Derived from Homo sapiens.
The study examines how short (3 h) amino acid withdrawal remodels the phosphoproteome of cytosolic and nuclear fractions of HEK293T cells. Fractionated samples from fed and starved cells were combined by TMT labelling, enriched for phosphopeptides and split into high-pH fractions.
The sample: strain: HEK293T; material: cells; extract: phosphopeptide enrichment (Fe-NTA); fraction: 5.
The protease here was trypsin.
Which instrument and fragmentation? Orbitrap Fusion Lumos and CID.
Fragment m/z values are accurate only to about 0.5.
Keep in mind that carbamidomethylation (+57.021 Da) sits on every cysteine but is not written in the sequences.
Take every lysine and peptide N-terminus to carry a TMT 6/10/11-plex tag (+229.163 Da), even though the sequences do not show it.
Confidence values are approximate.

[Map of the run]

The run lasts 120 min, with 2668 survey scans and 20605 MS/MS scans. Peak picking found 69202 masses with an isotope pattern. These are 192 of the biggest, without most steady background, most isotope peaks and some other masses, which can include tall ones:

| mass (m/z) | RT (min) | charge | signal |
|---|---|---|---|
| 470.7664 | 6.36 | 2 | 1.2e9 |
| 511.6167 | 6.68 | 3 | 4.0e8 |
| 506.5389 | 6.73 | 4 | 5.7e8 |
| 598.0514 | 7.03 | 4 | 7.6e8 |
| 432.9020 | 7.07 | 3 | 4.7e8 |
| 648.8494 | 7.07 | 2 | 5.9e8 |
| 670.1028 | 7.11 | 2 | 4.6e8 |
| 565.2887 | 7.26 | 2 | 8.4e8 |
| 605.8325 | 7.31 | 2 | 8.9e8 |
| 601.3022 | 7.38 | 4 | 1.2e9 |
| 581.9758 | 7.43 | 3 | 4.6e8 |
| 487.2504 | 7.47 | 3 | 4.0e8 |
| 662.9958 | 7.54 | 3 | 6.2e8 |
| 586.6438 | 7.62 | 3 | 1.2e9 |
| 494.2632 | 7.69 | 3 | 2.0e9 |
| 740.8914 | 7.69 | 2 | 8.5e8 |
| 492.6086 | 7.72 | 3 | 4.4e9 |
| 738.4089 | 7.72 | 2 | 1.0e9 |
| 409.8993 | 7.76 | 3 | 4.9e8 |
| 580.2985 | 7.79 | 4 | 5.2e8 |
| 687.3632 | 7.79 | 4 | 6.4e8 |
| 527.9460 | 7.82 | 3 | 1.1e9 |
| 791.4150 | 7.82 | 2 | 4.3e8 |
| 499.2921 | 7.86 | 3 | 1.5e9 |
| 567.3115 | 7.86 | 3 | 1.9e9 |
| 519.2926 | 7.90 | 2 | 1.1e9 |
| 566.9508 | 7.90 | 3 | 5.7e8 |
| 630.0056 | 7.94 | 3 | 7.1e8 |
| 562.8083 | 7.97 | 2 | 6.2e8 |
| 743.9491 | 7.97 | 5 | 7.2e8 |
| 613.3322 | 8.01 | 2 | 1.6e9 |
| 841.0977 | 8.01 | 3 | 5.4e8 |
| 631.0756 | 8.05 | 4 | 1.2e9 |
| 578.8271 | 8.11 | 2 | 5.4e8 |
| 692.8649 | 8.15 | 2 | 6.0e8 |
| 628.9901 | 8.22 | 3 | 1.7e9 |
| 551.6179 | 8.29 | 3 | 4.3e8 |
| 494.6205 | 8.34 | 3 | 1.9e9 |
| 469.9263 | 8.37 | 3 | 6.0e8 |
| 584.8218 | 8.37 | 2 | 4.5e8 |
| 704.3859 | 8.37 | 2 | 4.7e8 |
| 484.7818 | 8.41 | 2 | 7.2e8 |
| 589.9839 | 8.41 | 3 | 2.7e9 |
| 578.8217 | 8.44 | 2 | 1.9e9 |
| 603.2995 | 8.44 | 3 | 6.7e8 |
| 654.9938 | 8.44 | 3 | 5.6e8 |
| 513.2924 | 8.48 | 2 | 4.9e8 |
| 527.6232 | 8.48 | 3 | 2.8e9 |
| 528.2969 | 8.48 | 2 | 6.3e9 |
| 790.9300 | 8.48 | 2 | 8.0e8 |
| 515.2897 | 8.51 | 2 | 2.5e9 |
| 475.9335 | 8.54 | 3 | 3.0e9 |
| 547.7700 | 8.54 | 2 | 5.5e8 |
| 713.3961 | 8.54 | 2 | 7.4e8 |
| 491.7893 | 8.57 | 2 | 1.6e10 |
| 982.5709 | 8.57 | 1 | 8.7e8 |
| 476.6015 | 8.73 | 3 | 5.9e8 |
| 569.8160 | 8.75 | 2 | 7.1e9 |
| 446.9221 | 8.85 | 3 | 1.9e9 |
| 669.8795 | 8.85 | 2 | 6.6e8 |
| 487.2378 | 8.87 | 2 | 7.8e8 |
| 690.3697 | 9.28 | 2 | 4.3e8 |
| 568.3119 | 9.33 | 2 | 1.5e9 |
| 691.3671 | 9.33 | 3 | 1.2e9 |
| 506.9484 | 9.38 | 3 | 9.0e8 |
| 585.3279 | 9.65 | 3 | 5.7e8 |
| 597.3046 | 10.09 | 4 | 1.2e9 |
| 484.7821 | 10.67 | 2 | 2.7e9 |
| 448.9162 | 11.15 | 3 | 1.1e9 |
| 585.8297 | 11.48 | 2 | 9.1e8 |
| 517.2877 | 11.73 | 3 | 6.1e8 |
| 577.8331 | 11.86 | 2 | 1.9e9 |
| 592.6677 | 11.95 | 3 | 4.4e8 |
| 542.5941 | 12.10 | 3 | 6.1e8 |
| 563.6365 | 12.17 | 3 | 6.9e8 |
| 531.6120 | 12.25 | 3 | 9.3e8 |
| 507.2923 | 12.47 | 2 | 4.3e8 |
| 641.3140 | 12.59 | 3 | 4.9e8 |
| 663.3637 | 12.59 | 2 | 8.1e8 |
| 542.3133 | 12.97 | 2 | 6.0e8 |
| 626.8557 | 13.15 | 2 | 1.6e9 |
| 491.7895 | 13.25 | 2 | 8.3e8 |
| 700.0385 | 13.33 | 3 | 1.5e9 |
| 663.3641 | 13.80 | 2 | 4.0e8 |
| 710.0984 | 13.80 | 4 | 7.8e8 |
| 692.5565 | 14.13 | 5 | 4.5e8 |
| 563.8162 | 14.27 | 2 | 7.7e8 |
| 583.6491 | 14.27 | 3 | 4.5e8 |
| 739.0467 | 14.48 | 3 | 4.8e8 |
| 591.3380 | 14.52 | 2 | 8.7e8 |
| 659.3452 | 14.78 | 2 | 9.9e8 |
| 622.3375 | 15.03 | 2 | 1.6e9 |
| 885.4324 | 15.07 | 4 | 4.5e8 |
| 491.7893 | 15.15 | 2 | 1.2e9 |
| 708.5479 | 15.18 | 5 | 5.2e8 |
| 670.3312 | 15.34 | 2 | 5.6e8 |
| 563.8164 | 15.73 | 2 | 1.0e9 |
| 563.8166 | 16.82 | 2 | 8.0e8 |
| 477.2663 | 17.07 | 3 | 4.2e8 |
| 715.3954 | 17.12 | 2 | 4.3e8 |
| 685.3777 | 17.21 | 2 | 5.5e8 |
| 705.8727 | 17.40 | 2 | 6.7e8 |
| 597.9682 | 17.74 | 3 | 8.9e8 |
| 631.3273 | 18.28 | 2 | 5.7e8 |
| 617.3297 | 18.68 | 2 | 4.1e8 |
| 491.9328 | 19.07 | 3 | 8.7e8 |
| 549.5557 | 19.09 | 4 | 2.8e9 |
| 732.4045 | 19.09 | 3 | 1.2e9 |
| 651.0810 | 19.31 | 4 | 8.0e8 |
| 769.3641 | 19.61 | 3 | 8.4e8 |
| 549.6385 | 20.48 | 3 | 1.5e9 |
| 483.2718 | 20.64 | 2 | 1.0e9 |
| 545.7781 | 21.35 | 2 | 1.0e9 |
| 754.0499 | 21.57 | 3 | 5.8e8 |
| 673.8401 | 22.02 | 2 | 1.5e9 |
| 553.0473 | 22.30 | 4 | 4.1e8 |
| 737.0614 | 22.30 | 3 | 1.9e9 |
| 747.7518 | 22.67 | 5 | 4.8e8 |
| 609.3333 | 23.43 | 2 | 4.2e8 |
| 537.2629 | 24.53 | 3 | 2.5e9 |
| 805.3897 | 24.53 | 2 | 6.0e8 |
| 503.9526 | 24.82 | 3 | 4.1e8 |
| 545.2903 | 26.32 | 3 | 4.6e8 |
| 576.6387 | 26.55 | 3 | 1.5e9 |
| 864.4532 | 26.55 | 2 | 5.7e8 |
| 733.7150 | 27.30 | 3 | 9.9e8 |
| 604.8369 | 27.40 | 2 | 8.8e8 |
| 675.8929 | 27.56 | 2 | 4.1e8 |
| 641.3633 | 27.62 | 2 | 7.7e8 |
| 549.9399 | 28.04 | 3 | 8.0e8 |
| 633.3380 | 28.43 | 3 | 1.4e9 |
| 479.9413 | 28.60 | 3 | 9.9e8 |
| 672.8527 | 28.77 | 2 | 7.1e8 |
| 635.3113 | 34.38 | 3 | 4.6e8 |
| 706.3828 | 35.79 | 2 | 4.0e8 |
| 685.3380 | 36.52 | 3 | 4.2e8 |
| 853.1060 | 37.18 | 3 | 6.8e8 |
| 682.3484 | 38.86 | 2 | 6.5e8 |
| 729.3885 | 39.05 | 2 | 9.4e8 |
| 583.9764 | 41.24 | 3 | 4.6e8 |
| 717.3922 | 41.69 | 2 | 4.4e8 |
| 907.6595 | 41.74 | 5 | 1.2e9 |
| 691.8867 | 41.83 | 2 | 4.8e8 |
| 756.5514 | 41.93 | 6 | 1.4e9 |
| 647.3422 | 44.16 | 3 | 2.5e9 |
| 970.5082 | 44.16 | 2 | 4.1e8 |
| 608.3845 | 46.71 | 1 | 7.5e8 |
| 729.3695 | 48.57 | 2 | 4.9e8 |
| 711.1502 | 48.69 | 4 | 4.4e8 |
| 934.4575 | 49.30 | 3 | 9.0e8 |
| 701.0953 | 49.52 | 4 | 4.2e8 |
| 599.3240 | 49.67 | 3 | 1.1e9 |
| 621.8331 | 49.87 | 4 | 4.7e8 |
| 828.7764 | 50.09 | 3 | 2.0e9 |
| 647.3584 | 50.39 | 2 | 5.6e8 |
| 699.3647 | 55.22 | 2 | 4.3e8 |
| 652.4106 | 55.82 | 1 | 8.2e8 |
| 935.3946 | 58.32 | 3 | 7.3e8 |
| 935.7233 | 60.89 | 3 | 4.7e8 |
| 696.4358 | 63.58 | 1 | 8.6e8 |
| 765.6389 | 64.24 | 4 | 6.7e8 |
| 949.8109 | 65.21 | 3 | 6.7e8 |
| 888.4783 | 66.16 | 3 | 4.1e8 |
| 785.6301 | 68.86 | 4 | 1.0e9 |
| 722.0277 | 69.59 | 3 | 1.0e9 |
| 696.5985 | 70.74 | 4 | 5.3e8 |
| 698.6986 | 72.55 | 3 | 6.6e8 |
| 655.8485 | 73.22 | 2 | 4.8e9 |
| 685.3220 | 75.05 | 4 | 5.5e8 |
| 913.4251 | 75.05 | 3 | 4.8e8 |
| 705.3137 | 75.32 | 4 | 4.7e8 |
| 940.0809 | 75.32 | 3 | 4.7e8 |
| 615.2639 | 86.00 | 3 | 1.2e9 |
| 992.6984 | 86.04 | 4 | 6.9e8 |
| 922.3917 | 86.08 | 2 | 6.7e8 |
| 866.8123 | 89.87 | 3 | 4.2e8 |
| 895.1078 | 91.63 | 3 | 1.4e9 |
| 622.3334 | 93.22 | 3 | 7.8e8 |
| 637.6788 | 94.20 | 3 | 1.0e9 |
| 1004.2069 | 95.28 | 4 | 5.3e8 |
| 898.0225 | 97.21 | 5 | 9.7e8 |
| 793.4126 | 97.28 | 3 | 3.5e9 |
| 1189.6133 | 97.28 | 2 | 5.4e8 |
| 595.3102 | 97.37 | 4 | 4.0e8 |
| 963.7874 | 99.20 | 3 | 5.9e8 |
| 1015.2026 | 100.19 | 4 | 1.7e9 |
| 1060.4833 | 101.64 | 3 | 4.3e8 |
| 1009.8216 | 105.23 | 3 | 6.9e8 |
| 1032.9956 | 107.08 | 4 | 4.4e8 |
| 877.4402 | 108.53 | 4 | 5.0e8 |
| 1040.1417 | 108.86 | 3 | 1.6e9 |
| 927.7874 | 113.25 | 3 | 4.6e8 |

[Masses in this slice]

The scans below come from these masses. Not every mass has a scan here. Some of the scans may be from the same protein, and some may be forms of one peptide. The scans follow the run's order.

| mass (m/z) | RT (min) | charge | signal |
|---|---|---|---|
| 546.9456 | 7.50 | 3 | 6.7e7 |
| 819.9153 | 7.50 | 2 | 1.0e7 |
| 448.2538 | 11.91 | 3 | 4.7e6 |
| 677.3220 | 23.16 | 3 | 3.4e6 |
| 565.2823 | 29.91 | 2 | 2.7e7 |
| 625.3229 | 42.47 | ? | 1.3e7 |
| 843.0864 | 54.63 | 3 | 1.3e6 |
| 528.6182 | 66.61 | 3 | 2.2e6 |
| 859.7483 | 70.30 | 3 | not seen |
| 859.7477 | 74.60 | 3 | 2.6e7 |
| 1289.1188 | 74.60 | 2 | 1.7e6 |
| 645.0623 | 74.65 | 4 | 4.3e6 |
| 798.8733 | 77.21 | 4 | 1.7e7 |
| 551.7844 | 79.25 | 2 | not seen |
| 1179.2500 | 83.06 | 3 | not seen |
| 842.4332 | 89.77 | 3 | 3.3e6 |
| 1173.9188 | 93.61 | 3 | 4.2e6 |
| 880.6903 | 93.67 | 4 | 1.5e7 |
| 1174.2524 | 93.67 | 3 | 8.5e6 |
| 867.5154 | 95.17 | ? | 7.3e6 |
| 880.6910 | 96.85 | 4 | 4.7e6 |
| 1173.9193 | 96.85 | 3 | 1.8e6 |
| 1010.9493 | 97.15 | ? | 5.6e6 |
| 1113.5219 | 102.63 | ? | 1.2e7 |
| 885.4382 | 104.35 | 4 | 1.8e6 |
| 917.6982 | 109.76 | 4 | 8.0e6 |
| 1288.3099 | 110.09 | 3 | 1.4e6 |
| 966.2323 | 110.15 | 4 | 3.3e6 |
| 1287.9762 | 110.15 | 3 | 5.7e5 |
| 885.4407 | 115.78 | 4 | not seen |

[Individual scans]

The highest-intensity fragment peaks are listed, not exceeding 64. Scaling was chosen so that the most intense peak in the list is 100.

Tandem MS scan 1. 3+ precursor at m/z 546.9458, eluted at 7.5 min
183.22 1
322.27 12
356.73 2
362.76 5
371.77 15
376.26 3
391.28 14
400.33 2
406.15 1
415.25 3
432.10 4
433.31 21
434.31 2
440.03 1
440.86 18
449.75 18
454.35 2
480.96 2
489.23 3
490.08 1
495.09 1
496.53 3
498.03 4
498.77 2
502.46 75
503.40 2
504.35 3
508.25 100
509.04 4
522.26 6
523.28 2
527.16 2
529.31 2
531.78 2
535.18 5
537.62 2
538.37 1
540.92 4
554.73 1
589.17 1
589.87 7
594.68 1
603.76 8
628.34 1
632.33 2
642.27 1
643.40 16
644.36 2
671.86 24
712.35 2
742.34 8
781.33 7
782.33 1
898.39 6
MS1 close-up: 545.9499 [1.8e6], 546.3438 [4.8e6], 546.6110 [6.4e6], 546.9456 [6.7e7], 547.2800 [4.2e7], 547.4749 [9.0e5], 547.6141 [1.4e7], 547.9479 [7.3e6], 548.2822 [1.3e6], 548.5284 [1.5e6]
Labelled peaks: 376.26 is y1 | 433.31 is y2 | 643.40 is y4 | 322.27 is y4++ | 742.34 is b5 | 371.77 is b5++ | 603.76 is b9++ | 632.33 is b10++ | 529.31 is y3-NH3 | 356.73 is y5-H3PO4++ | 400.33 is y6-H3PO4++ | 898.39 is b7-H3PO4 | 434.31 is y2 M+1 | 644.36 is y4 M+1
Top hit: SHSSNSS(ph)PIGK
Confidence: 90%
Next best: SHSSNS(ph)SPIGK, 10%
From: Telomere-associated protein RIF1 (RIF1, Q5UIP0)

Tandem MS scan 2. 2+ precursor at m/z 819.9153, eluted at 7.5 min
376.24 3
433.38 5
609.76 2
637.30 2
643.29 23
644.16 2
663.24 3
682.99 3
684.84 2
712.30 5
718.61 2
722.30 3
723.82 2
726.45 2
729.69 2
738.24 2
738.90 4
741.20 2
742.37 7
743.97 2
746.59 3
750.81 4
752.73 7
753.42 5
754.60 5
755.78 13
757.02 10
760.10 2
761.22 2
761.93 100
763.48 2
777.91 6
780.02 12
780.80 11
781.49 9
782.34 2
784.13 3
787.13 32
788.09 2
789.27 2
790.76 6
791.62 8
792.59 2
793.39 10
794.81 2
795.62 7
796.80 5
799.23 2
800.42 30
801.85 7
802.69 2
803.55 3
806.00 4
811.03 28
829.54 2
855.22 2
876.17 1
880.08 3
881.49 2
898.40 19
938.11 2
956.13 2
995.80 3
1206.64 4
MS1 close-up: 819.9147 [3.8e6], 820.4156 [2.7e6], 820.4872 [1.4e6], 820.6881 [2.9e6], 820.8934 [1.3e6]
The same neutral mass as scan 1, at another charge and at about the same time. Recurring here: that scan's b5, y1, y2 and y4.
Labelled peaks: 376.24 is y1 | 433.38 is y2 | 643.29 is y4 | 742.37 is b5 | 1206.64 is b9 | 793.39 is y5-NH3 | 898.40 is b7-H3PO4 | 811.03 is parent-H2O++ | 644.16 is y4 M+1
Top hit: SHSSNSS(ph)PIGK
Confidence: 98%
From: Telomere-associated protein RIF1 (RIF1, Q5UIP0)

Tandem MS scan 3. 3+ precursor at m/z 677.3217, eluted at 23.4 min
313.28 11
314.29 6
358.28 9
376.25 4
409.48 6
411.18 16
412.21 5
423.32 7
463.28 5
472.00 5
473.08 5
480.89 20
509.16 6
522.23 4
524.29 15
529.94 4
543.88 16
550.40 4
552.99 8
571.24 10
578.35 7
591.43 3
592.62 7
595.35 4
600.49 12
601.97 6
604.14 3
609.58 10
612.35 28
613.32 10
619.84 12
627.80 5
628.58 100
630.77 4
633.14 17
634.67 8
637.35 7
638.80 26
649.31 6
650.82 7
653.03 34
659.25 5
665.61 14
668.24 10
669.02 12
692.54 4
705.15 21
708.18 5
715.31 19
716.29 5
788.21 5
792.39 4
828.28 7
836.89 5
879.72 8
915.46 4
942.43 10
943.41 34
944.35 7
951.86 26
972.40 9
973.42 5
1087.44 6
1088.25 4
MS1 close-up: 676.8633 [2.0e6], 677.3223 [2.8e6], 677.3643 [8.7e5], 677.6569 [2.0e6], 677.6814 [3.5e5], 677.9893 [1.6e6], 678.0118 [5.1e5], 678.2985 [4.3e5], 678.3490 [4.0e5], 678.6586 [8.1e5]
Labelled peaks: 628.58 is y5 | 715.31 is y6 | 915.46 is y8 | 972.40 is y9 | 1087.44 is y10 | 705.15 is y13++ | 836.89 is y15++ | 358.28 is b1 | 943.41 is b6 | 601.97 is b9++ | 524.29 is b3-H3PO4 | 423.32 is b6-H3PO4++ | 480.89 is b7-H3PO4++ | 509.16 is b8-H3PO4++ | 552.99 is b9-H3PO4++ | 609.58 is b10-H3PO4++ | 653.03 is b11-H3PO4++ | 879.72 is b15-H3PO4++ | 716.29 is y6 M+1 | 944.35 is b6 M+1 | 973.42 is y9 M+1 | 1088.25 is y10 M+1
Top hit: QPS(ph)PSHDGSLSPLQDR
Confidence: 95%
From: Protein phosphatase 1 regulatory subunit 14A (PPP1R14A, Q96A00)

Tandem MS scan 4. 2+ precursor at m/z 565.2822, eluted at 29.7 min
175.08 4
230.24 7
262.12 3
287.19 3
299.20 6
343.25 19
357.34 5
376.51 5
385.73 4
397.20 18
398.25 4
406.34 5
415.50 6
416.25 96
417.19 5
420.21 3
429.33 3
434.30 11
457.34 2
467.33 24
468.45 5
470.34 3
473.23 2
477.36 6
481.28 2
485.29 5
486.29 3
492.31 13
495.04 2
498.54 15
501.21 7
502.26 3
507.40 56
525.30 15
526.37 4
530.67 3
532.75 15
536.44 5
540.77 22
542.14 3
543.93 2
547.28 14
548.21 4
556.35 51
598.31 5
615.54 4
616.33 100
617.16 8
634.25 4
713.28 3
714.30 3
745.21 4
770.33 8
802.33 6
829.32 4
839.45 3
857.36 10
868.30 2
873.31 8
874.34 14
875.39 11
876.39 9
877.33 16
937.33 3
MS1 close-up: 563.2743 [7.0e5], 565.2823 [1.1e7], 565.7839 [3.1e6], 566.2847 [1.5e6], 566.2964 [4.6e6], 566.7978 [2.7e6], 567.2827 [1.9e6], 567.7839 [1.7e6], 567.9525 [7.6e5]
Labelled peaks: 175.08 is y1 | 262.12 is y2 | 416.25 is y4 | 287.19 is b1 | 434.30 is b2 | 547.28 is b3 | 868.30 is b6 | 485.29 is y5-H3PO4 | 598.31 is y6-H3PO4 | 616.33 is b4-H3PO4 | 770.33 is b6-H3PO4 | 857.36 is b7-H3PO4 | 406.34 is a2 | 556.35 is parent-H2O++ | 417.19 is y4 M+1 | 548.21 is b3 M+1 | 617.16 is b4-H3PO4 M+1
Top hit: GFLS(ph)PGSR
Confidence: 95%
From: Telomere-associated protein RIF1 (RIF1, Q5UIP0)

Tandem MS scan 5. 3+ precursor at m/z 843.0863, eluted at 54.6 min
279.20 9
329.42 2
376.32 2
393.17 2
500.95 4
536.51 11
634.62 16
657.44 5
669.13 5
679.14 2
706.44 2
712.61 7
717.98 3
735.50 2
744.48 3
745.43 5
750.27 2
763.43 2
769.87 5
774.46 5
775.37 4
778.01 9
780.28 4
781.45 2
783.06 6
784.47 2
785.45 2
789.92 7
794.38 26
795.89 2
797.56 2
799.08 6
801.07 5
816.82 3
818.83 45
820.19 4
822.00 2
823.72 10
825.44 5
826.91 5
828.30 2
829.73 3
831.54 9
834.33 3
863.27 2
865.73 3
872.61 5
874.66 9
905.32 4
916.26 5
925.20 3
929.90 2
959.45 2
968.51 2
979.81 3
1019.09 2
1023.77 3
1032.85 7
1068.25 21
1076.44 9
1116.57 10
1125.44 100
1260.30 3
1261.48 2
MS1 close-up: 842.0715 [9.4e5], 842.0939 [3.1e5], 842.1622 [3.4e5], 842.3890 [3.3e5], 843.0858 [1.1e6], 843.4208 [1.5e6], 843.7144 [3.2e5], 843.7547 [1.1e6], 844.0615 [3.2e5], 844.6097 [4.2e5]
Labelled peaks: 279.20 is y2 | 393.17 is y3 | 780.28 is y7 | 872.61 is b4 | 536.51 is b6++ | 634.62 is b8++ | 874.66 is b12++ | 925.20 is b13++ | 1068.25 is b16++ | 1125.44 is b17++ | 669.13 is b9-H3PO4++ | 825.44 is b12-H3PO4++ | 1019.09 is b16-H3PO4++ | 745.43 is a3 | 1076.44 is b17-H3PO4++ or y10-NH3 | 781.45 is y7 M+1
Top hit: KADVQAPVS(ph)PSETSQANPY
Confidence: 95%
From: Telomere-associated protein RIF1 (RIF1, Q5UIP0)

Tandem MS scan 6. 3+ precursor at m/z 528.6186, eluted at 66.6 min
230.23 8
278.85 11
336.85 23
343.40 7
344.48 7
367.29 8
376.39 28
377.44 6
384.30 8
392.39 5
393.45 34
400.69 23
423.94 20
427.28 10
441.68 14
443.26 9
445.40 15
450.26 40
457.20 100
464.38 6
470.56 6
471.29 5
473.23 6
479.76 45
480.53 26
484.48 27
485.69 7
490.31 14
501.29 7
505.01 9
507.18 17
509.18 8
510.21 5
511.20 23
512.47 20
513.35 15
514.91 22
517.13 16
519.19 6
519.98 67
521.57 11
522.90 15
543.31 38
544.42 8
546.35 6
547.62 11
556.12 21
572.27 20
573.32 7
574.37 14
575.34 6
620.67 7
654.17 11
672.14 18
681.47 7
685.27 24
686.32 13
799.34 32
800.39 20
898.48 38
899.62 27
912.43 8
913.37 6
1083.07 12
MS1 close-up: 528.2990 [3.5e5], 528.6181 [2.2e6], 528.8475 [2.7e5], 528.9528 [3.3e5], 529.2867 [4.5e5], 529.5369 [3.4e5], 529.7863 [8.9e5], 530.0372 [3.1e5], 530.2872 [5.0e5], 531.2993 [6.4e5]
Labelled peaks: 376.39 is y1 | 543.31 is y2 | 672.14 is y3 | 336.85 is y3++ | 393.45 is y4++ | 450.26 is y5++ | 507.18 is y6++ | 620.67 is y8++ | 443.26 is b2 | 572.27 is b3 | 685.27 is b4 | 343.40 is b4++ | 799.34 is b5 | 912.43 is b6 | 457.20 is b6++ | 521.57 is b7++ | 574.37 is y3-H3PO4 | 654.17 is y3-H2O | 344.48 is y4-H3PO4++ | 512.47 is b7-H2O++ | 556.12 is b8-H3PO4++ | 377.44 is y1 M+1 | 544.42 is y2 M+1 | 573.32 is b3 M+1 | 575.34 is y3-H3PO4 M+1 | 686.32 is b4 M+1 | 800.39 is b5 M+1
Top hit: NVEINLES(ph)K
Confidence: 99%
From: Telomere-associated protein RIF1 (RIF1, Q5UIP0)

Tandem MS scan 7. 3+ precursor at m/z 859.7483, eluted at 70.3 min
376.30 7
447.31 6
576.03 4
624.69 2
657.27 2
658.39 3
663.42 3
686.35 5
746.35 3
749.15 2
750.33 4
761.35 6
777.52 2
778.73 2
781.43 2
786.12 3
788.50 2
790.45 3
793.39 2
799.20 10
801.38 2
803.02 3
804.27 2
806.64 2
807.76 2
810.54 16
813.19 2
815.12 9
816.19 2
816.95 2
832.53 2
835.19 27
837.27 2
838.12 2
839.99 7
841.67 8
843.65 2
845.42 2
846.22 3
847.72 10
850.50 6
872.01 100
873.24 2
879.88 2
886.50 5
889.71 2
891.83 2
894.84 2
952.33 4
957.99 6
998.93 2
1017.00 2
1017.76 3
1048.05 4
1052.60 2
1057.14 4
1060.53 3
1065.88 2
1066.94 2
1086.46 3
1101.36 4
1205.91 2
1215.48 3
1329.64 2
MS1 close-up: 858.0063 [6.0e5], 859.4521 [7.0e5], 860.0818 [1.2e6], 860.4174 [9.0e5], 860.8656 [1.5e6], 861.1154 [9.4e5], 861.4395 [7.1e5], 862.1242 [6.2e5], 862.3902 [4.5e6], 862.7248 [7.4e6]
Labelled peaks: 376.30 is y1 | 447.31 is y2 | 663.42 is y4 | 750.33 is y5 | 746.35 is y11++ | 803.02 is y12++ | 846.22 is y13++ | 889.71 is y14++ | 686.35 is b5 | 799.20 is b6 | 886.50 is b7 | 1215.48 is b10 | 1329.64 is b11 | 957.99 is b16++ | 1065.88 is b18++ | 1101.36 is b19++ | 781.43 is b6-H2O | 847.72 is b14-H2O++ | 1017.00 is b18-H3PO4++ | 1052.60 is b19-H3PO4++
Top hit: ASQGLLSSIENS(ph)ESDSSEAK
Confidence: 80%
Next best: ASQGLLSSIENSES(ph)DSSEAK, 15%
From: Telomere-associated protein RIF1 (RIF1, Q5UIP0)

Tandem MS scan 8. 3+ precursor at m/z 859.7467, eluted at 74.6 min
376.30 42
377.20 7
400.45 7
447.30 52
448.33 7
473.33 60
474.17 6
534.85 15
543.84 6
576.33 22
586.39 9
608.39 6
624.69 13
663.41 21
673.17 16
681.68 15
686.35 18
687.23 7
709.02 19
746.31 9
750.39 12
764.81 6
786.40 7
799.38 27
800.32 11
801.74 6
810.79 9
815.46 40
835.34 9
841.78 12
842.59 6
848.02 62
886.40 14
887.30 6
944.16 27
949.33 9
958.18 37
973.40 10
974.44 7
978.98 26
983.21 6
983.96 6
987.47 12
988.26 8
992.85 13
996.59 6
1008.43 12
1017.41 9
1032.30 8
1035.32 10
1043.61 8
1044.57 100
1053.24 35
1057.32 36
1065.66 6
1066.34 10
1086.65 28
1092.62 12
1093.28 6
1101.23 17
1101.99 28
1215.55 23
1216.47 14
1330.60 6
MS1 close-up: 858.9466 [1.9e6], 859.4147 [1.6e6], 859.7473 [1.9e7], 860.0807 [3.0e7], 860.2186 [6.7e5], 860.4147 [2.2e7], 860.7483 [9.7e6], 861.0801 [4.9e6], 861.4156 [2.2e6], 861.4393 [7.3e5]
Labelled peaks: 376.30 is y1 | 447.30 is y2 | 576.33 is y3 | 663.41 is y4 | 750.39 is y5 | 1032.30 is y7 | 624.69 is y9++ | 681.68 is y10++ | 746.31 is y11++ | 686.35 is b5 | 799.38 is b6 | 886.40 is b7 | 973.40 is b8 | 1086.65 is b9 | 543.84 is b9++ | 1215.55 is b10 | 608.39 is b10++ | 709.02 is b12++ | 958.18 is b16++ | 848.02 is b14-H2O++ | 1092.62 is b19-H2O++ | 377.20 is y1 M+1 | 448.33 is y2 M+1 | 687.23 is b5 M+1 | 800.32 is b6 M+1 | 887.30 is b7 M+1 | 974.44 is b8 M+1 | 1216.47 is b10 M+1
Top hit: ASQGLLSSIENSES(ph)DSSEAK
Confidence: 80%
Next best: ASQGLLSSIENSESDS(ph)SEAK, 10%; ASQGLLSSIENS(ph)ESDSSEAK, 5%
From: Telomere-associated protein RIF1 (RIF1, Q5UIP0)

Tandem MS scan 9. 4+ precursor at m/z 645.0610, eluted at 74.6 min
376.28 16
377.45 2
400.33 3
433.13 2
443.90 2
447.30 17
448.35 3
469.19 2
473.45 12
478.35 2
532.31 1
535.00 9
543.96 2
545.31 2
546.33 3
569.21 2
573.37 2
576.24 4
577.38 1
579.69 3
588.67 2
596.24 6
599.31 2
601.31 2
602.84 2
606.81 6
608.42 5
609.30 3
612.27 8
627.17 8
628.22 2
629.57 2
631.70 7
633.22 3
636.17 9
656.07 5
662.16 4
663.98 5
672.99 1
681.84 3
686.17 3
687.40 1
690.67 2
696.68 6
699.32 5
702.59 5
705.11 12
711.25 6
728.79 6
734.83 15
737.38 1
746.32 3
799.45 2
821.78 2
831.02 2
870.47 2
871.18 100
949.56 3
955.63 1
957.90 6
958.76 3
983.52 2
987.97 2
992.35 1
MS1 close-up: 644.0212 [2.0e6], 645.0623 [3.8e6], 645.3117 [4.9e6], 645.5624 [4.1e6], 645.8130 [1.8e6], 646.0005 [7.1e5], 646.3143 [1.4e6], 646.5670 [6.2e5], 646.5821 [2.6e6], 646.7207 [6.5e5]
Labelled peaks: 376.28 is y1 | 447.30 is y2 | 681.84 is y10++ | 746.32 is y11++ | 799.45 is b6 | 608.42 is b10++ | 377.45 is y1 M+1 | 448.35 is y2 M+1
Top hit: ASQGLLSSIENSES(ph)DSSEAK
Confidence: 30%
Next best: ASQGLLSSIENSESDS(ph)SEAK, 15%; ASQGLLSSIENS(ph)ESDSSEAK, 15%; ASQGLLSS(ph)IENSESDSSEAK, 10%; other, 30%
From: Telomere-associated protein RIF1 (RIF1, Q5UIP0), if the peptide is right

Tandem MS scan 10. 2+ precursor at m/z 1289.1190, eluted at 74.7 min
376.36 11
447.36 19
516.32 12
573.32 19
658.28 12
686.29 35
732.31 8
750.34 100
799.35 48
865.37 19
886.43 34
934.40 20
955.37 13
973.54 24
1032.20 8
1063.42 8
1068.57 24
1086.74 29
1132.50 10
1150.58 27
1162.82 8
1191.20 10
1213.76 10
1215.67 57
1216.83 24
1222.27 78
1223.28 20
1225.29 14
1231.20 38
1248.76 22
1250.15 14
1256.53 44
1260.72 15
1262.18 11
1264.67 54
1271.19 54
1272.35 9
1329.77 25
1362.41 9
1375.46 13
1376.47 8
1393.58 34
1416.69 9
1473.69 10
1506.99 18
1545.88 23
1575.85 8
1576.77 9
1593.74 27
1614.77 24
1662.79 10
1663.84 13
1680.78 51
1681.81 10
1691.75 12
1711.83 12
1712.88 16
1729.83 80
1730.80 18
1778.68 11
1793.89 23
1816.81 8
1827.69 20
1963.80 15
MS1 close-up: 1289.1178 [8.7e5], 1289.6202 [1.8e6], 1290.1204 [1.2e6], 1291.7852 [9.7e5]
Labelled peaks: 376.36 is y1 | 447.36 is y2 | 750.34 is y5 | 865.37 is y6 | 1362.41 is y10 | 1691.75 is y13 | 1778.68 is y14 | 516.32 is b3 | 573.32 is b4 | 686.29 is b5 | 799.35 is b6 | 886.43 is b7 | 973.54 is b8 | 1086.74 is b9 | 1215.67 is b10 | 1329.77 is b11 | 1416.69 is b12 | 1545.88 is b13 | 1712.88 is b14 | 1827.69 is b15 | 732.31 is y5-H2O | 934.40 is y7-H3PO4 | 1063.42 is y8-H3PO4 | 1150.58 is y9-H3PO4 | 1264.67 is y10-H3PO4 | 1393.58 is y11-H3PO4 | 1593.74 is y13-H3PO4 | 1680.78 is y14-H3PO4 | 1793.89 is y15-H3PO4 | 1963.80 is y17-H3PO4 | 955.37 is b8-H2O | 1068.57 is b9-H2O | 1614.77 is b14-H3PO4 | 1729.83 is b15-H3PO4 | 1816.81 is b16-H3PO4 | 658.28 is a5 | 1216.83 is b10 M+1 | 1681.81 is y14-H3PO4 M+1 | 1730.80 is b15-H3PO4 M+1
Top hit: ASQGLLSSIENSES(ph)DSSEAK
Confidence: 98%
From: Telomere-associated protein RIF1 (RIF1, Q5UIP0)

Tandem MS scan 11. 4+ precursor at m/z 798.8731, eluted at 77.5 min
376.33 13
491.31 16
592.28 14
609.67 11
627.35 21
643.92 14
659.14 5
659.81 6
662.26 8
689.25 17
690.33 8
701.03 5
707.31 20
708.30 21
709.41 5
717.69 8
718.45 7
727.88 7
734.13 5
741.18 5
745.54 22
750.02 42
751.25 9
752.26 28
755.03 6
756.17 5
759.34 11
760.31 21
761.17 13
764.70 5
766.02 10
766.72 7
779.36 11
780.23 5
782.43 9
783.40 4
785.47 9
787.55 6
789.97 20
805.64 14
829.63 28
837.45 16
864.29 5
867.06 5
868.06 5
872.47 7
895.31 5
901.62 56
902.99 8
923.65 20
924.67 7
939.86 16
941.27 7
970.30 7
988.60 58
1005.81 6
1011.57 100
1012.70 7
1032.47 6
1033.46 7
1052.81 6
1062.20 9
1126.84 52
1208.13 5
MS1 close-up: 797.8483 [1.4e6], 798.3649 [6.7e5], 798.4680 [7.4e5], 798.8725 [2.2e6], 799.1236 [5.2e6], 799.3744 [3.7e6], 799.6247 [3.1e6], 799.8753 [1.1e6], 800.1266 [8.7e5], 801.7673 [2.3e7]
Labelled peaks: 376.33 is y1 | 491.31 is y2 | 592.28 is y3 | 707.31 is y4 | 988.60 is b13++ | 1062.20 is b14++ | 1126.84 is b15++ | 1208.13 is b16++ | 901.62 is b4-NH3 or b19+++
Top hit: KDSEGYSES(ph)PDLEFEYADTDK
Confidence: 45%
Next best: KDSEGY(ph)SESPDLEFEYADTDK, 25%; KDSEGYS(ph)ESPDLEFEYADTDK, 20%; KDS(ph)EGYSESPDLEFEYADTDK, 5%
From: Striatin-interacting protein 1 (STRIP1, Q5VSL9)

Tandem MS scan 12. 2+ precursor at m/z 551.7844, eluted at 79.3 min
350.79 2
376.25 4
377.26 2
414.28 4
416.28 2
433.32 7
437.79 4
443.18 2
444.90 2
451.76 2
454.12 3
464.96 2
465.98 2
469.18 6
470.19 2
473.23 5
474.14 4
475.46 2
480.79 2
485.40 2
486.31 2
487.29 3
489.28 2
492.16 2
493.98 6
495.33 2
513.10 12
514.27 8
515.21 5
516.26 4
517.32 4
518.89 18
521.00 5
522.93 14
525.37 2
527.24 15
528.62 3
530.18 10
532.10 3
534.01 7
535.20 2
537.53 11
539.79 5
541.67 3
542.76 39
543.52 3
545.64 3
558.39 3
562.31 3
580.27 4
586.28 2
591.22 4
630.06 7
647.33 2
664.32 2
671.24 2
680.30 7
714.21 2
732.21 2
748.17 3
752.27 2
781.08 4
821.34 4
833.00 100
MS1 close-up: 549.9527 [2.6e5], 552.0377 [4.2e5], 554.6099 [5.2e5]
Labelled peaks: none
Top hit: unknown

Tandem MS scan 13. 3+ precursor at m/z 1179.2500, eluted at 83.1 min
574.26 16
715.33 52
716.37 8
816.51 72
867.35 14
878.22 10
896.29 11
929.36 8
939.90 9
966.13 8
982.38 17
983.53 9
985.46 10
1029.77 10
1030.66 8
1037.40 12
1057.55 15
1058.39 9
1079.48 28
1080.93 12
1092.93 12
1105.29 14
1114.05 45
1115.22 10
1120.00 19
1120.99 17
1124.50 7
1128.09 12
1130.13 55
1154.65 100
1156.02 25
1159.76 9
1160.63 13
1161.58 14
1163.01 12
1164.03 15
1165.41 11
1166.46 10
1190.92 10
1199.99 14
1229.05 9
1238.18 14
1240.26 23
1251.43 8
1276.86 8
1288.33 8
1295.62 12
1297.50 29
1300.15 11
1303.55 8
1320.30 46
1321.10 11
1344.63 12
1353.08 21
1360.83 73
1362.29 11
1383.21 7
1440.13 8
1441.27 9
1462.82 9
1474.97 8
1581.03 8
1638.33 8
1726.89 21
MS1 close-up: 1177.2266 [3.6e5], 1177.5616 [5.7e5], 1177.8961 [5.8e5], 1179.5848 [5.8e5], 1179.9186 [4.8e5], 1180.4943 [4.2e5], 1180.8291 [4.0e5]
Labelled peaks: 715.33 is y4 | 816.51 is y5 | 929.36 is y6 | 1057.55 is y7 | 1092.93 is y16++ | 1229.05 is y19++ | 574.26 is b3 | 867.35 is b6 | 1079.48 is b8 | 1726.89 is b14 | 985.46 is b16++ | 1240.26 is b20++ | 1360.83 is b22++ | 1462.82 is b12-H2O | 1362.29 is b23-H3PO4++ | 1190.92 is b19++ or b20-H3PO4++ | 716.37 is y4 M+1 | 1058.39 is y7 M+1
Top hit: ENTPPVVISADQM(ox)VNEDS(ph)QVQITPNQK
Confidence: 85%
Next best: other, 15%
From: Telomere-associated protein RIF1 (RIF1, Q5UIP0)

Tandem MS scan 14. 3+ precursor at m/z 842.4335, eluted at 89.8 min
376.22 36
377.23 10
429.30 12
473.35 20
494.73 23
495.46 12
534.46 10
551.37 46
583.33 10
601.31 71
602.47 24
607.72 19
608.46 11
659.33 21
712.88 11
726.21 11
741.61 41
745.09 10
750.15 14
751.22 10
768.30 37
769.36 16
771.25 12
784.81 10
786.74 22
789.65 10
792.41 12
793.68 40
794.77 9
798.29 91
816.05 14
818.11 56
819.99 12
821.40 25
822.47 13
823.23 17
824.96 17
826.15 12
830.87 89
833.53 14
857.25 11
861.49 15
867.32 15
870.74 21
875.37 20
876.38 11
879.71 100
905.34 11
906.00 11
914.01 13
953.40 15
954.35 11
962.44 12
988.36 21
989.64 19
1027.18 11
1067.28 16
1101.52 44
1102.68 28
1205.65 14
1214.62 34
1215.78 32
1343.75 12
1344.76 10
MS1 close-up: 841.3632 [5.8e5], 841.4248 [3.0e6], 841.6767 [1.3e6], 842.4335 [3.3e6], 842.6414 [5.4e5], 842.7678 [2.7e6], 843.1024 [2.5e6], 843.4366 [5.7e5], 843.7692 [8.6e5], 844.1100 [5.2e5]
Labelled peaks: 376.22 is y1 | 601.31 is y3 | 768.30 is y4 | 953.40 is y6 | 712.88 is y10++ | 659.33 is b5 | 875.37 is b7 | 1101.52 is b9 | 551.37 is b9++ | 1214.62 is b10 | 1343.75 is b11 | 786.74 is b13++ | 879.71 is b15++ | 583.33 is y3-H2O | 914.01 is b16-H3PO4++ | 962.44 is b17-H3PO4++ | 607.72 is b10++ or y9-H3PO4++ | 377.23 is y1 M+1 | 602.47 is y3 M+1 | 876.38 is b7 M+1 | 954.35 is y6 M+1 | 1102.68 is b9 M+1 | 1215.78 is b10 M+1 | 1344.76 is b11 M+1
Top hit: SGTAISELIIEDNNAS(ph)PQK
Confidence: 99%
From: Telomere-associated protein RIF1 (RIF1, Q5UIP0)

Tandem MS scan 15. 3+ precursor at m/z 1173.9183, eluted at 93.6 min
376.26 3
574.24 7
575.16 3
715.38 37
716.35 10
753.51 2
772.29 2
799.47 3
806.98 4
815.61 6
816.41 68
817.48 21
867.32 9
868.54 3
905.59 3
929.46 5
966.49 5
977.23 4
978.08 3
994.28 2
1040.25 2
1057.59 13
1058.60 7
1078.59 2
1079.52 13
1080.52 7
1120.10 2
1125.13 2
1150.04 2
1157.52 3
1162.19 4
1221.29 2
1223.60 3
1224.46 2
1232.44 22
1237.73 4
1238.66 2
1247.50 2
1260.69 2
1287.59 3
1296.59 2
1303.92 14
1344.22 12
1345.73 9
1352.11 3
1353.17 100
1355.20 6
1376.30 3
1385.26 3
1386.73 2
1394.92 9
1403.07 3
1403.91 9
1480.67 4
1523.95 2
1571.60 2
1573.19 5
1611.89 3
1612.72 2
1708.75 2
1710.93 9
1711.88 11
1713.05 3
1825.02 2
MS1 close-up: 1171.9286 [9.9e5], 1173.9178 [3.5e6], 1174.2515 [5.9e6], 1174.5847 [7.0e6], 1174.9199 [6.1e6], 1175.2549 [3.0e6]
Compared with scan 13, this peptide measures about 16.00 Da lighter. Recurring here: that scan's b3, b6, b8, y4, y5, y6 and y7. Shifted by that mass, divided by the ion's charge: scan 13's b14 to 1710.93, b20++ to 1232.44, y19++ to 1221.29.
Labelled peaks: 376.26 is y1 | 715.38 is y4 | 816.41 is y5 | 929.46 is y6 | 1057.59 is y7 | 905.59 is y13++ | 1221.29 is y19++ | 574.24 is b3 | 867.32 is b6 | 966.49 is b7 | 1079.52 is b8 | 1237.73 is b10 | 1480.67 is b12 | 1611.89 is b13 | 1710.93 is b14 | 1825.02 is b15 | 1232.44 is b20++ | 1711.88 is y13-H3PO4 | 1376.30 is y23-H3PO4++ | 1303.92 is b22-H3PO4++ | 575.16 is b3 M+1 | 716.35 is y4 M+1 | 817.48 is y5 M+1 | 1058.60 is y7 M+1 | 1080.52 is b8 M+1 | 1238.66 is b10 M+1 | 1612.72 is b13 M+1 | 1713.05 is y13-H3PO4 M+1
Top hit: ENTPPVVISADQMVNEDS(ph)QVQITPNQK
Confidence: 99%
From: Telomere-associated protein RIF1 (RIF1, Q5UIP0)

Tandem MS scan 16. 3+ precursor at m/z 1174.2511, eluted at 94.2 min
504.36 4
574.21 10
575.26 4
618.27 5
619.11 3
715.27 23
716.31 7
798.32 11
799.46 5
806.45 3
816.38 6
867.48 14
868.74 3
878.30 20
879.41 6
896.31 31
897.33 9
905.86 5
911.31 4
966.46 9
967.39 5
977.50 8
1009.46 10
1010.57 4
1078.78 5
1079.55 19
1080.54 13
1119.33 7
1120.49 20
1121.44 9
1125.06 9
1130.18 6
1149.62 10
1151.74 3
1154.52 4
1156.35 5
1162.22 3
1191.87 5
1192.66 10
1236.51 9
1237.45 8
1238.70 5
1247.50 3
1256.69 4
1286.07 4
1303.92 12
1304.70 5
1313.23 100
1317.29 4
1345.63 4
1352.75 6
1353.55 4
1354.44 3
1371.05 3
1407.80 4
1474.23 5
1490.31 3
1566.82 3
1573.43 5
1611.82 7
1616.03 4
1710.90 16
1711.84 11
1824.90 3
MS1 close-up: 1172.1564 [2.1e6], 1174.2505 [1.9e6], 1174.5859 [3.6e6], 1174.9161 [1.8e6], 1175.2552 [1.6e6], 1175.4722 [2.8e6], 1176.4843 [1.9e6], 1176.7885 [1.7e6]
Labelled peaks: 504.36 is y2 | 618.27 is y3 | 715.27 is y4 | 896.31 is y5 | 1009.46 is y6 | 1236.51 is y8 | 1566.82 is y11 | 574.21 is b3 | 867.48 is b6 | 966.46 is b7 | 1079.55 is b8 | 1352.75 is b11 | 1611.82 is b13 | 806.45 is b13++ | 1710.90 is b14 | 1824.90 is b15 | 977.50 is b16++ | 798.32 is y5-H3PO4 | 878.30 is y5-H2O | 1120.49 is y7-NH3 | 1149.62 is b9-NH3 | 575.26 is b3 M+1 | 716.31 is y4 M+1 | 897.33 is y5 M+1 | 967.39 is b7 M+1 | 1010.57 is y6 M+1 | 1080.54 is b8 M+1 | 1121.44 is y7-NH3 M+1 | 1237.45 is y8 M+1 | 1711.84 is b14 M+1
Top hit: ENTPPVVISADQMVNEDSQVQIT(ph)PNQK selected as M+1
Confidence: 70%
Next best: ENTPPVVISADQMVN(deam)EDSQVQIT(ph)PNQK, 15%; ENTPPVVISADQMVNEDSQ(deam)VQIT(ph)PNQK, 10%
From: Telomere-associated protein RIF1 (RIF1, Q5UIP0)

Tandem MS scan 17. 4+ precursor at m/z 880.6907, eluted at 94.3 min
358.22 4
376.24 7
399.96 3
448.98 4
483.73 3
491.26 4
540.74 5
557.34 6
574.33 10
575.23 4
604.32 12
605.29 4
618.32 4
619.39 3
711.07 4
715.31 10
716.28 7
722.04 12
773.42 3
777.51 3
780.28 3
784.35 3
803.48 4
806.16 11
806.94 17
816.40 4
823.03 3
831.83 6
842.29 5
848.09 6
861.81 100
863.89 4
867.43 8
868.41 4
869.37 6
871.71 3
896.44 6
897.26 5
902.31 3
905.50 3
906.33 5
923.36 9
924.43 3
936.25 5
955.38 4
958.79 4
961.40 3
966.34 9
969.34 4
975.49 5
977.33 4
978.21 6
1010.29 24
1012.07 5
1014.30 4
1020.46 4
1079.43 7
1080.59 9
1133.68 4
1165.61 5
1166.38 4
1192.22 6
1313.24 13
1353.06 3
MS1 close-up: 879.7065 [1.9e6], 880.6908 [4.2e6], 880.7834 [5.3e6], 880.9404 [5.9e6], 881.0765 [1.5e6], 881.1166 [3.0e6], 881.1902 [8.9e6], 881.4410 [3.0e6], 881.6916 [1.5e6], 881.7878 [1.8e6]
The same neutral mass as scan 15, at another charge. A modification may sit on another residue here, which would move the fragments between the two sites. The peaks in common include scan 15's b3, b6, b7, y1, y4 and y13++.
Labelled peaks: 376.24 is y1 | 618.32 is y3 | 715.31 is y4 | 896.44 is y5 | 905.50 is y13++ | 1020.46 is y15++ | 574.33 is b3 | 867.43 is b6 | 966.34 is b7 | 806.16 is b13++ | 1192.22 is b20++ | 557.34 is b3-NH3 | 575.23 is b3 M+1 | 868.41 is b6 M+1
Top hit: ENTPPVVISADQMVNEDSQVQIT(ph)PNQK
Confidence: 90%
Next best: ENTPPVVISADQMVNEDS(ph)QVQITPNQK, 5%
From: Telomere-associated protein RIF1 (RIF1, Q5UIP0)

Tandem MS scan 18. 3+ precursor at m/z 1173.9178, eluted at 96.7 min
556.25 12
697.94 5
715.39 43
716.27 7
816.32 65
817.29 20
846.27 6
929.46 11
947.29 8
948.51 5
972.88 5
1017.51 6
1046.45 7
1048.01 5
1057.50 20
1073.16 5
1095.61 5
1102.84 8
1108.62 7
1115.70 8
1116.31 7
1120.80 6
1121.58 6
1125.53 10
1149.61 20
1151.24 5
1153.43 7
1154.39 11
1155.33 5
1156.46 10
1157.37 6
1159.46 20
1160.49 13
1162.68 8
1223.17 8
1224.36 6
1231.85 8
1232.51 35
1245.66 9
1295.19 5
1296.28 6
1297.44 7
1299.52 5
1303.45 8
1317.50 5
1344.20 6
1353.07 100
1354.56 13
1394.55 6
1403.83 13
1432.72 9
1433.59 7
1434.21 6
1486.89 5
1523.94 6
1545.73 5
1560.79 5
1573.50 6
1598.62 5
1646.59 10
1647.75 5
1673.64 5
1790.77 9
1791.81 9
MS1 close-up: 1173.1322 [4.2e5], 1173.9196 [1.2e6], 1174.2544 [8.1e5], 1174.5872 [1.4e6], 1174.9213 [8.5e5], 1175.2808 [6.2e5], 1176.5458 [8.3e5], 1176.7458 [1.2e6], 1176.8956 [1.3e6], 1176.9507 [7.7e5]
The same precursor as scan 15, but 3 min later. A modification may sit on another residue here, which would move the fragments between the two sites. The peaks in common include that scan's b20++, y4, y5, y6 and y7.
Labelled peaks: 715.39 is y4 | 816.32 is y5 | 929.46 is y6 | 1057.50 is y7 | 1156.46 is y8 | 1486.89 is y11 | 947.29 is b6 | 1046.45 is b7 | 1159.46 is b8 | 1317.50 is b10 | 1432.72 is b11 | 1560.79 is b12 | 846.27 is b13++ | 1790.77 is b14 | 1017.51 is b16++ | 1232.51 is b20++ | 1296.28 is b21++ | 1353.07 is b22++ | 1598.62 is y12-NH3 | 556.25 is b3-H3PO4 | 1299.52 is b10-H2O | 1673.64 is b13-H2O | 1303.45 is b22-H3PO4++ | 1354.56 is y10-NH3 or b23-H3PO4++ | 716.27 is y4 M+1 | 817.29 is y5 M+1 | 1157.37 is y8 M+1 | 1160.49 is b8 M+1 | 1791.81 is b14 M+1
Top hit: ENT(ph)PPVVISADQMVNEDSQVQITPNQK
Confidence: 99%
From: Telomere-associated protein RIF1 (RIF1, Q5UIP0)

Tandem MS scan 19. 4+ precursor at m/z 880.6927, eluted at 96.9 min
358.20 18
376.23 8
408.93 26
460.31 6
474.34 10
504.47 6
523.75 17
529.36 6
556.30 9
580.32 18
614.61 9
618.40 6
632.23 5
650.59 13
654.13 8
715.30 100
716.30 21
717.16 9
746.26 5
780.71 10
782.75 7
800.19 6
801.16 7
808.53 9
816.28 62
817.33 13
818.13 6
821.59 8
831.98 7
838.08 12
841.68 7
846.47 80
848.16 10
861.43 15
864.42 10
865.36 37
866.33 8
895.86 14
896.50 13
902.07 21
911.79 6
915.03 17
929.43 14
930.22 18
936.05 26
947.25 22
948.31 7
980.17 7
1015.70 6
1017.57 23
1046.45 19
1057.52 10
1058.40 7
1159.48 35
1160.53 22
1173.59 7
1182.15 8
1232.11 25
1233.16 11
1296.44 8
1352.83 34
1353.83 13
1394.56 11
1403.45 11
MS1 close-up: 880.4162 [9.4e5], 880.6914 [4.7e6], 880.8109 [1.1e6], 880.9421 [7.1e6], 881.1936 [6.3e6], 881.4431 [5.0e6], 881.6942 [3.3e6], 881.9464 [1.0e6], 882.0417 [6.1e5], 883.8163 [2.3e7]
The same precursor as scan 17, but 3 min later. A modification may sit on another residue here, which would move the fragments between the two sites. Shared peaks include scan 17's y1, y3 and y4.
Labelled peaks: 376.23 is y1 | 618.40 is y3 | 715.30 is y4 | 816.28 is y5 | 408.93 is y5++ | 929.43 is y6 | 1057.52 is y7 | 529.36 is y7++ | 808.53 is y12++ | 865.36 is y13++ | 915.03 is y14++ | 654.13 is b3 | 848.16 is b5 | 947.25 is b6 | 1046.45 is b7 | 523.75 is b7++ | 1159.48 is b8 | 580.32 is b8++ | 846.47 is b13++ | 895.86 is b14++ | 1017.57 is b16++ | 1232.11 is b20++ | 1296.44 is b21++ | 1352.83 is b22++ | 1403.45 is b23++ | 930.22 is b6-NH3 | 1173.59 is b19-H2O++ | 358.20 is y1-H2O or y4++ | 716.30 is y4 M+1 | 817.33 is y5 M+1 | 948.31 is b6 M+1 | 1058.40 is y7 M+1 | 1160.53 is b8 M+1
Top hit: ENT(ph)PPVVISADQMVNEDSQVQITPNQK
Confidence: 99%
From: Telomere-associated protein RIF1 (RIF1, Q5UIP0)

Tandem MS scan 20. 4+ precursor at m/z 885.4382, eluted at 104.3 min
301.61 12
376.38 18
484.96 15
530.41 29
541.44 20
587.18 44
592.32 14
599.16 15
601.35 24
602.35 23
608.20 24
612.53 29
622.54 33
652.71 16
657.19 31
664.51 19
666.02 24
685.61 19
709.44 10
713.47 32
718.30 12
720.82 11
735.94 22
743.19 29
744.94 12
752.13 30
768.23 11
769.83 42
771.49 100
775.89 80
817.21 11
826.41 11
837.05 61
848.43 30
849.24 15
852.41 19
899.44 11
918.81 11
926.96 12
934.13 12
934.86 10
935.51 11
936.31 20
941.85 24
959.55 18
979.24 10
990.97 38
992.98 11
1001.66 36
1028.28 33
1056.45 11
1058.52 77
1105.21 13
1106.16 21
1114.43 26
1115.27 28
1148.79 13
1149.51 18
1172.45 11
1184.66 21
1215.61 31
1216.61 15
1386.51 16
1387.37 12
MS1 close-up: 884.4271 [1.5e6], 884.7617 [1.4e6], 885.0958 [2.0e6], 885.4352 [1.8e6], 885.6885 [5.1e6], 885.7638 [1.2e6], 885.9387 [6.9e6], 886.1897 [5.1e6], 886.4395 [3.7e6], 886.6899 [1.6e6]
Relative to scan 14, the neutral mass is about 1013.45 Da heavier. Recurring here: that scan's y1, y3 and y4. Moved by the same mass, divided by the ion's charge: that scan's b9++ to 1058.52 (b18++ here), b15++ to 1386.51 (b24++ here).
Labelled peaks: 376.38 is y1 | 601.35 is y3 | 768.23 is y4 | 934.13 is y14++ | 990.97 is y15++ | 1105.21 is y18++ | 1148.79 is y19++ | 587.18 is b3 | 771.49 is b5 | 899.44 is b6 | 1172.45 is b8 | 622.54 is b9++ | 837.05 is b14++ | 1001.66 is b17++ | 1058.52 is b18++ | 1114.43 is b19++ | 1386.51 is b24++ | 935.51 is y6-H2O
Top hit: VEEPSQCLASGTAISELIIEDNNAS(ph)PQK
Confidence: 99%
From: Telomere-associated protein RIF1 (RIF1, Q5UIP0)

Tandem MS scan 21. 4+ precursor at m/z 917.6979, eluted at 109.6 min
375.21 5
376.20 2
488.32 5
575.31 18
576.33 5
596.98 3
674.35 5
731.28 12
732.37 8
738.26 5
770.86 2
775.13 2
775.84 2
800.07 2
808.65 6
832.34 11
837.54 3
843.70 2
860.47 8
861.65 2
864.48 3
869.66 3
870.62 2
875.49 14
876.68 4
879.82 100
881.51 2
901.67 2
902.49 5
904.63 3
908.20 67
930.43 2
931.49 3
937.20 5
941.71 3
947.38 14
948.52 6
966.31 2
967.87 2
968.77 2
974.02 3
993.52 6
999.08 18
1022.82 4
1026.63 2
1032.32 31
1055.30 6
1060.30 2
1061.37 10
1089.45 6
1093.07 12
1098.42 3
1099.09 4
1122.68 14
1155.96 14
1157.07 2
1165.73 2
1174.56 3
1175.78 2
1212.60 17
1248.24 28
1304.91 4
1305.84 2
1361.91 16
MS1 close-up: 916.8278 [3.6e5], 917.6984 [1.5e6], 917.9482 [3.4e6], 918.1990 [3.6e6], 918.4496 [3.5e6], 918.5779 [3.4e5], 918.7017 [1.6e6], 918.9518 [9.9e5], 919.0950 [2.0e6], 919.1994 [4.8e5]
Labelled peaks: 375.21 is y3 | 488.32 is y4 | 575.31 is y5 | 674.35 is y6 | 731.28 is y7 | 860.47 is y8 | 947.38 is y9 | 1155.96 is b19++ | 832.34 is b5-H2O | 576.33 is y5 M+1 | 861.65 is y8 M+1 | 948.52 is y9 M+1
Top hit: SLEQYDQVLDGAHGAS(ph)LTDLANLSEGVSLAER
Confidence: 70%
Next best: SLEQYDQVLDGAHGASLT(ph)DLANLSEGVSLAER, 25%
From: Epidermal growth factor receptor substrate 15-like 1 (EPS15L1, Q9UBC2)

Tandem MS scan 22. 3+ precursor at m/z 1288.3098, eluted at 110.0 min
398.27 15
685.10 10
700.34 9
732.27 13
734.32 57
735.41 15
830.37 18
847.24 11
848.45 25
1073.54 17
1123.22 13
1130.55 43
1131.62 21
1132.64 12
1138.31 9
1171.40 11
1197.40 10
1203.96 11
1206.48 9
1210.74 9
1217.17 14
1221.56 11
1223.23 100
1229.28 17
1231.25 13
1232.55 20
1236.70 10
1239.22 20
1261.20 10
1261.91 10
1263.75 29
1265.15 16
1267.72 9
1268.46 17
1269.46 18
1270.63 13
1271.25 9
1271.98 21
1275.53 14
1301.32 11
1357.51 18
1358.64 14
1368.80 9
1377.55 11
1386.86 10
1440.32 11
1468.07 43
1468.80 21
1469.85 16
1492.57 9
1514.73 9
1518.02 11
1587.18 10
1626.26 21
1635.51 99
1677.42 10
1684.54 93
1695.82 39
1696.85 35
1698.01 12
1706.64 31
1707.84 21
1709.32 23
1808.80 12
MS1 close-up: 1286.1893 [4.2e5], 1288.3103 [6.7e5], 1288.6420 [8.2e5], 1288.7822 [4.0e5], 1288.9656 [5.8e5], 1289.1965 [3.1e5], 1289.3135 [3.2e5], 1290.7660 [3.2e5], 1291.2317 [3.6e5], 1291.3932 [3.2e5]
Labelled peaks: 734.32 is y8 | 847.24 is y9 | 1073.54 is y11 | 1130.55 is y12 | 1357.51 is y15 | 1695.82 is y18 | 848.45 is y18++ | 1808.80 is y19 | 1368.80 is y28++ | 1468.07 is y30++ | 1587.18 is y32++ | 1635.51 is y33++ | 1626.26 is y33-H2O++ | 398.27 is b2-H3PO4 | 1221.56 is b9-H2O | 1203.96 is b21-H3PO4++ | 1232.55 is b22-H3PO4++ | 1268.46 is b23-H3PO4++ | 830.37 is b6-H3PO4 or y9-NH3 | 735.41 is y8 M+1 | 1131.62 is y12 M+1 | 1358.64 is y15 M+1 | 1696.85 is y18 M+1
Top hit: VS(ph)PPAS(ph)PTLEVELGSAELPLQGAVGPELPPGGGHGR selected as M+1
Confidence: 90%
From: E3 ubiquitin-protein ligase SH3RF1 (SH3RF1, Q7Z6J0)

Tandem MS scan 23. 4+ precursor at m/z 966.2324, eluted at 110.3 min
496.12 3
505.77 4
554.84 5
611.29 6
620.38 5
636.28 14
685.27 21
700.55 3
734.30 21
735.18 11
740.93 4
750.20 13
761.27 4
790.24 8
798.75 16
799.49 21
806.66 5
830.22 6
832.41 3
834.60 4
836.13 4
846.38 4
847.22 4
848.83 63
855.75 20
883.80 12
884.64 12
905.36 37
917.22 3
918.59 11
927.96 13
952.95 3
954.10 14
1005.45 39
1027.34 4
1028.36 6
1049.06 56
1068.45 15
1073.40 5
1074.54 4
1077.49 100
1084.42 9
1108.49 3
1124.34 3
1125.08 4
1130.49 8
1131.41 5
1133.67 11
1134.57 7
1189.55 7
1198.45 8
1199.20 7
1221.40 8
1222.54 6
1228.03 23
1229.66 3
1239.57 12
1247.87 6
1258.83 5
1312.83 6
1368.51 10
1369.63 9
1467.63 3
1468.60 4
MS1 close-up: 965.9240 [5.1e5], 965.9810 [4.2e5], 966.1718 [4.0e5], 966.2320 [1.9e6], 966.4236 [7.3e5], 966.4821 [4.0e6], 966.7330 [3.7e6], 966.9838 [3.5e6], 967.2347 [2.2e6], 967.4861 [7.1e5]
Labelled peaks: 734.30 is y8 | 1073.40 is y11 | 1130.49 is y12 | 1229.66 is y13 | 848.83 is y18++ | 905.36 is y19++ | 1005.45 is y21++ | 1077.49 is y23++ | 1133.67 is y24++ | 1247.87 is y26++ | 496.12 is b2 | 761.27 is b5 | 1239.57 is b9 | 1368.51 is b10 | 1084.42 is b18++ | 1028.36 is b8-H3PO4 | 1108.49 is b8-H2O | 1221.40 is b9-H2O | 1068.45 is y23-NH3++ or y23-H2O++ | 735.18 is y8 M+1 | 1074.54 is y11 M+1 | 1131.41 is y12 M+1 | 1222.54 is b9-H2O M+1
Top hit: VS(ph)PPAS(ph)PTLEVELGSAELPLQGAVGPELPPGGGHGR
Confidence: 98%
From: E3 ubiquitin-protein ligase SH3RF1 (SH3RF1, Q7Z6J0)

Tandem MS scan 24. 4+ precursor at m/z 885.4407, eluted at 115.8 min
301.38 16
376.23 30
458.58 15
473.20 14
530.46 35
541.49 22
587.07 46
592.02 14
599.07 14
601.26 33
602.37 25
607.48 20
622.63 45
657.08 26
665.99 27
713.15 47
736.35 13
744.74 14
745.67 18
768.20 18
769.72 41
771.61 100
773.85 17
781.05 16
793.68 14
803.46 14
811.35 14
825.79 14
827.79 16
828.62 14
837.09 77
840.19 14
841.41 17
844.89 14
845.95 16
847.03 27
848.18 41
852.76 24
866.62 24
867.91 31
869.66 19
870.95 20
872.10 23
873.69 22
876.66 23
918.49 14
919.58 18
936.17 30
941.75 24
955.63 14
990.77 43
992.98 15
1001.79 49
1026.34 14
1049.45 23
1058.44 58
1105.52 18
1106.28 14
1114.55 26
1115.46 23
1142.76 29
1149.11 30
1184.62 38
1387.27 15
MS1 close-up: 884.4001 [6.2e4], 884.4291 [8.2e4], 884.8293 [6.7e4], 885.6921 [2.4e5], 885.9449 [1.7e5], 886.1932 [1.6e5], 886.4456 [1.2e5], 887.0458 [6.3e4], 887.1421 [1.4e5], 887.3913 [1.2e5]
Same precursor as scan 20, but 11 min later. The peaks in common include scan 20's b14++, b17++, b18++, b19++, y1, y3, y4 and y15++.
Labelled peaks: 376.23 is y1 | 601.26 is y3 | 768.20 is y4 | 990.77 is y15++ | 1026.34 is y16++ | 837.09 is b14++ | 1001.79 is b17++ | 1058.44 is b18++ | 1114.55 is b19++ | 607.48 is y9-H3PO4++ | 841.41 is y13-H3PO4++ | 936.17 is b16-H2O++ | 1105.52 is y18++ or b19-H2O++
Top hit: VEEPSQCLASGTAISELIIEDNNAS(ph)PQK
Confidence: 99%
From: Telomere-associated protein RIF1 (RIF1, Q5UIP0)

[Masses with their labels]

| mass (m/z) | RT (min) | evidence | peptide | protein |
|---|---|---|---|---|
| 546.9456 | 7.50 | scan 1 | SHSSNSS(ph)PIGK (site uncertain) | RIF1 |
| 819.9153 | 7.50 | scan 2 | SHSSNSS(ph)PIGK | RIF1 |
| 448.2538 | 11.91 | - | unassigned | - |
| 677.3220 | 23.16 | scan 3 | QPS(ph)PSHDGSLSPLQDR | PPP1R14A |
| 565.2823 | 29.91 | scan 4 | GFLS(ph)PGSR | RIF1 |
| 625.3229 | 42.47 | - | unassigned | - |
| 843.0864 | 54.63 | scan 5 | KADVQAPVS(ph)PSETSQANPY | RIF1 |
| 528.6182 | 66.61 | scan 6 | NVEINLES(ph)K | RIF1 |
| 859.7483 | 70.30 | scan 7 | ASQGLLSSIENS(ph)ESDSSEAK (site uncertain) | RIF1 |
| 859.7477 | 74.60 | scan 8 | ASQGLLSSIENSES(ph)DSSEAK (site uncertain) | RIF1 |
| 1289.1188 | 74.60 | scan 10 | ASQGLLSSIENSES(ph)DSSEAK | RIF1 |
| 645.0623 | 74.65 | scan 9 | ASQGLLSSIENSES(ph)DSSEAK (only a guess) | RIF1, if the peptide is right |
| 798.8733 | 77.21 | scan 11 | KDSEGYSES(ph)PDLEFEYADTDK (site uncertain) | STRIP1 |
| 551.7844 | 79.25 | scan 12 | unassigned | - |
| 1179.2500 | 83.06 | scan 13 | ENTPPVVISADQM(ox)VNEDS(ph)QVQITPNQK | RIF1 |
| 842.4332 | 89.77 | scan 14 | SGTAISELIIEDNNAS(ph)PQK | RIF1 |
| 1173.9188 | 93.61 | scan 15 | ENTPPVVISADQMVNEDS(ph)QVQITPNQK | RIF1 |
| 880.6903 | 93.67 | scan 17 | ENTPPVVISADQMVNEDSQVQIT(ph)PNQK (site uncertain) | RIF1 |
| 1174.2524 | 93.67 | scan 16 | ENTPPVVISADQMVNEDSQVQIT(ph)PNQK selected as M+1 (uncertain) | RIF1 |
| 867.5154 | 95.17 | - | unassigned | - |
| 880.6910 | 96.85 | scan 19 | ENT(ph)PPVVISADQMVNEDSQVQITPNQK | RIF1 |
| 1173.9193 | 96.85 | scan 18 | ENT(ph)PPVVISADQMVNEDSQVQITPNQK | RIF1 |
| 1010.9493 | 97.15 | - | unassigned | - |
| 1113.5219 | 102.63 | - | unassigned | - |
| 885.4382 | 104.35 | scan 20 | VEEPSQCLASGTAISELIIEDNNAS(ph)PQK | RIF1 |
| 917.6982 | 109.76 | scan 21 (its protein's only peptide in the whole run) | SLEQYDQVLDGAHGAS(ph)LTDLANLSEGVSLAER (site uncertain) | EPS15L1 (rests on one peptide) |
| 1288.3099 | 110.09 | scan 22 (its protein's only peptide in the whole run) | VS(ph)PPAS(ph)PTLEVELGSAELPLQGAVGPELPPGGGHGR selected as M+1 | SH3RF1 (rests on one peptide) |
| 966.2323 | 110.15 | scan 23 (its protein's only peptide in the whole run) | VS(ph)PPAS(ph)PTLEVELGSAELPLQGAVGPELPPGGGHGR | SH3RF1 (rests on one peptide) |
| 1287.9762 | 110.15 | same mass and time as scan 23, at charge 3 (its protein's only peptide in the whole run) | VS(ph)PPAS(ph)PTLEVELGSAELPLQGAVGPELPPGGGHGR | SH3RF1 (rests on one peptide) |
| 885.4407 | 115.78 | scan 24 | VEEPSQCLASGTAISELIIEDNNAS(ph)PQK | RIF1 |

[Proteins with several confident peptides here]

- Scans 1, 2, 4, 5, 6, 7, 8, 10, 13, 14, 15, 16, 17, 18, 19, 20 and 24: 8 peptides of Telomere-associated protein RIF1 (RIF1, Q5UIP0). These scans cover residues 1377-1412, 1541-1560, 1764-1782, 2120-2147, 2228-2238 and 2257-2264 of its 2472 residues. Scan 9 may belong here too.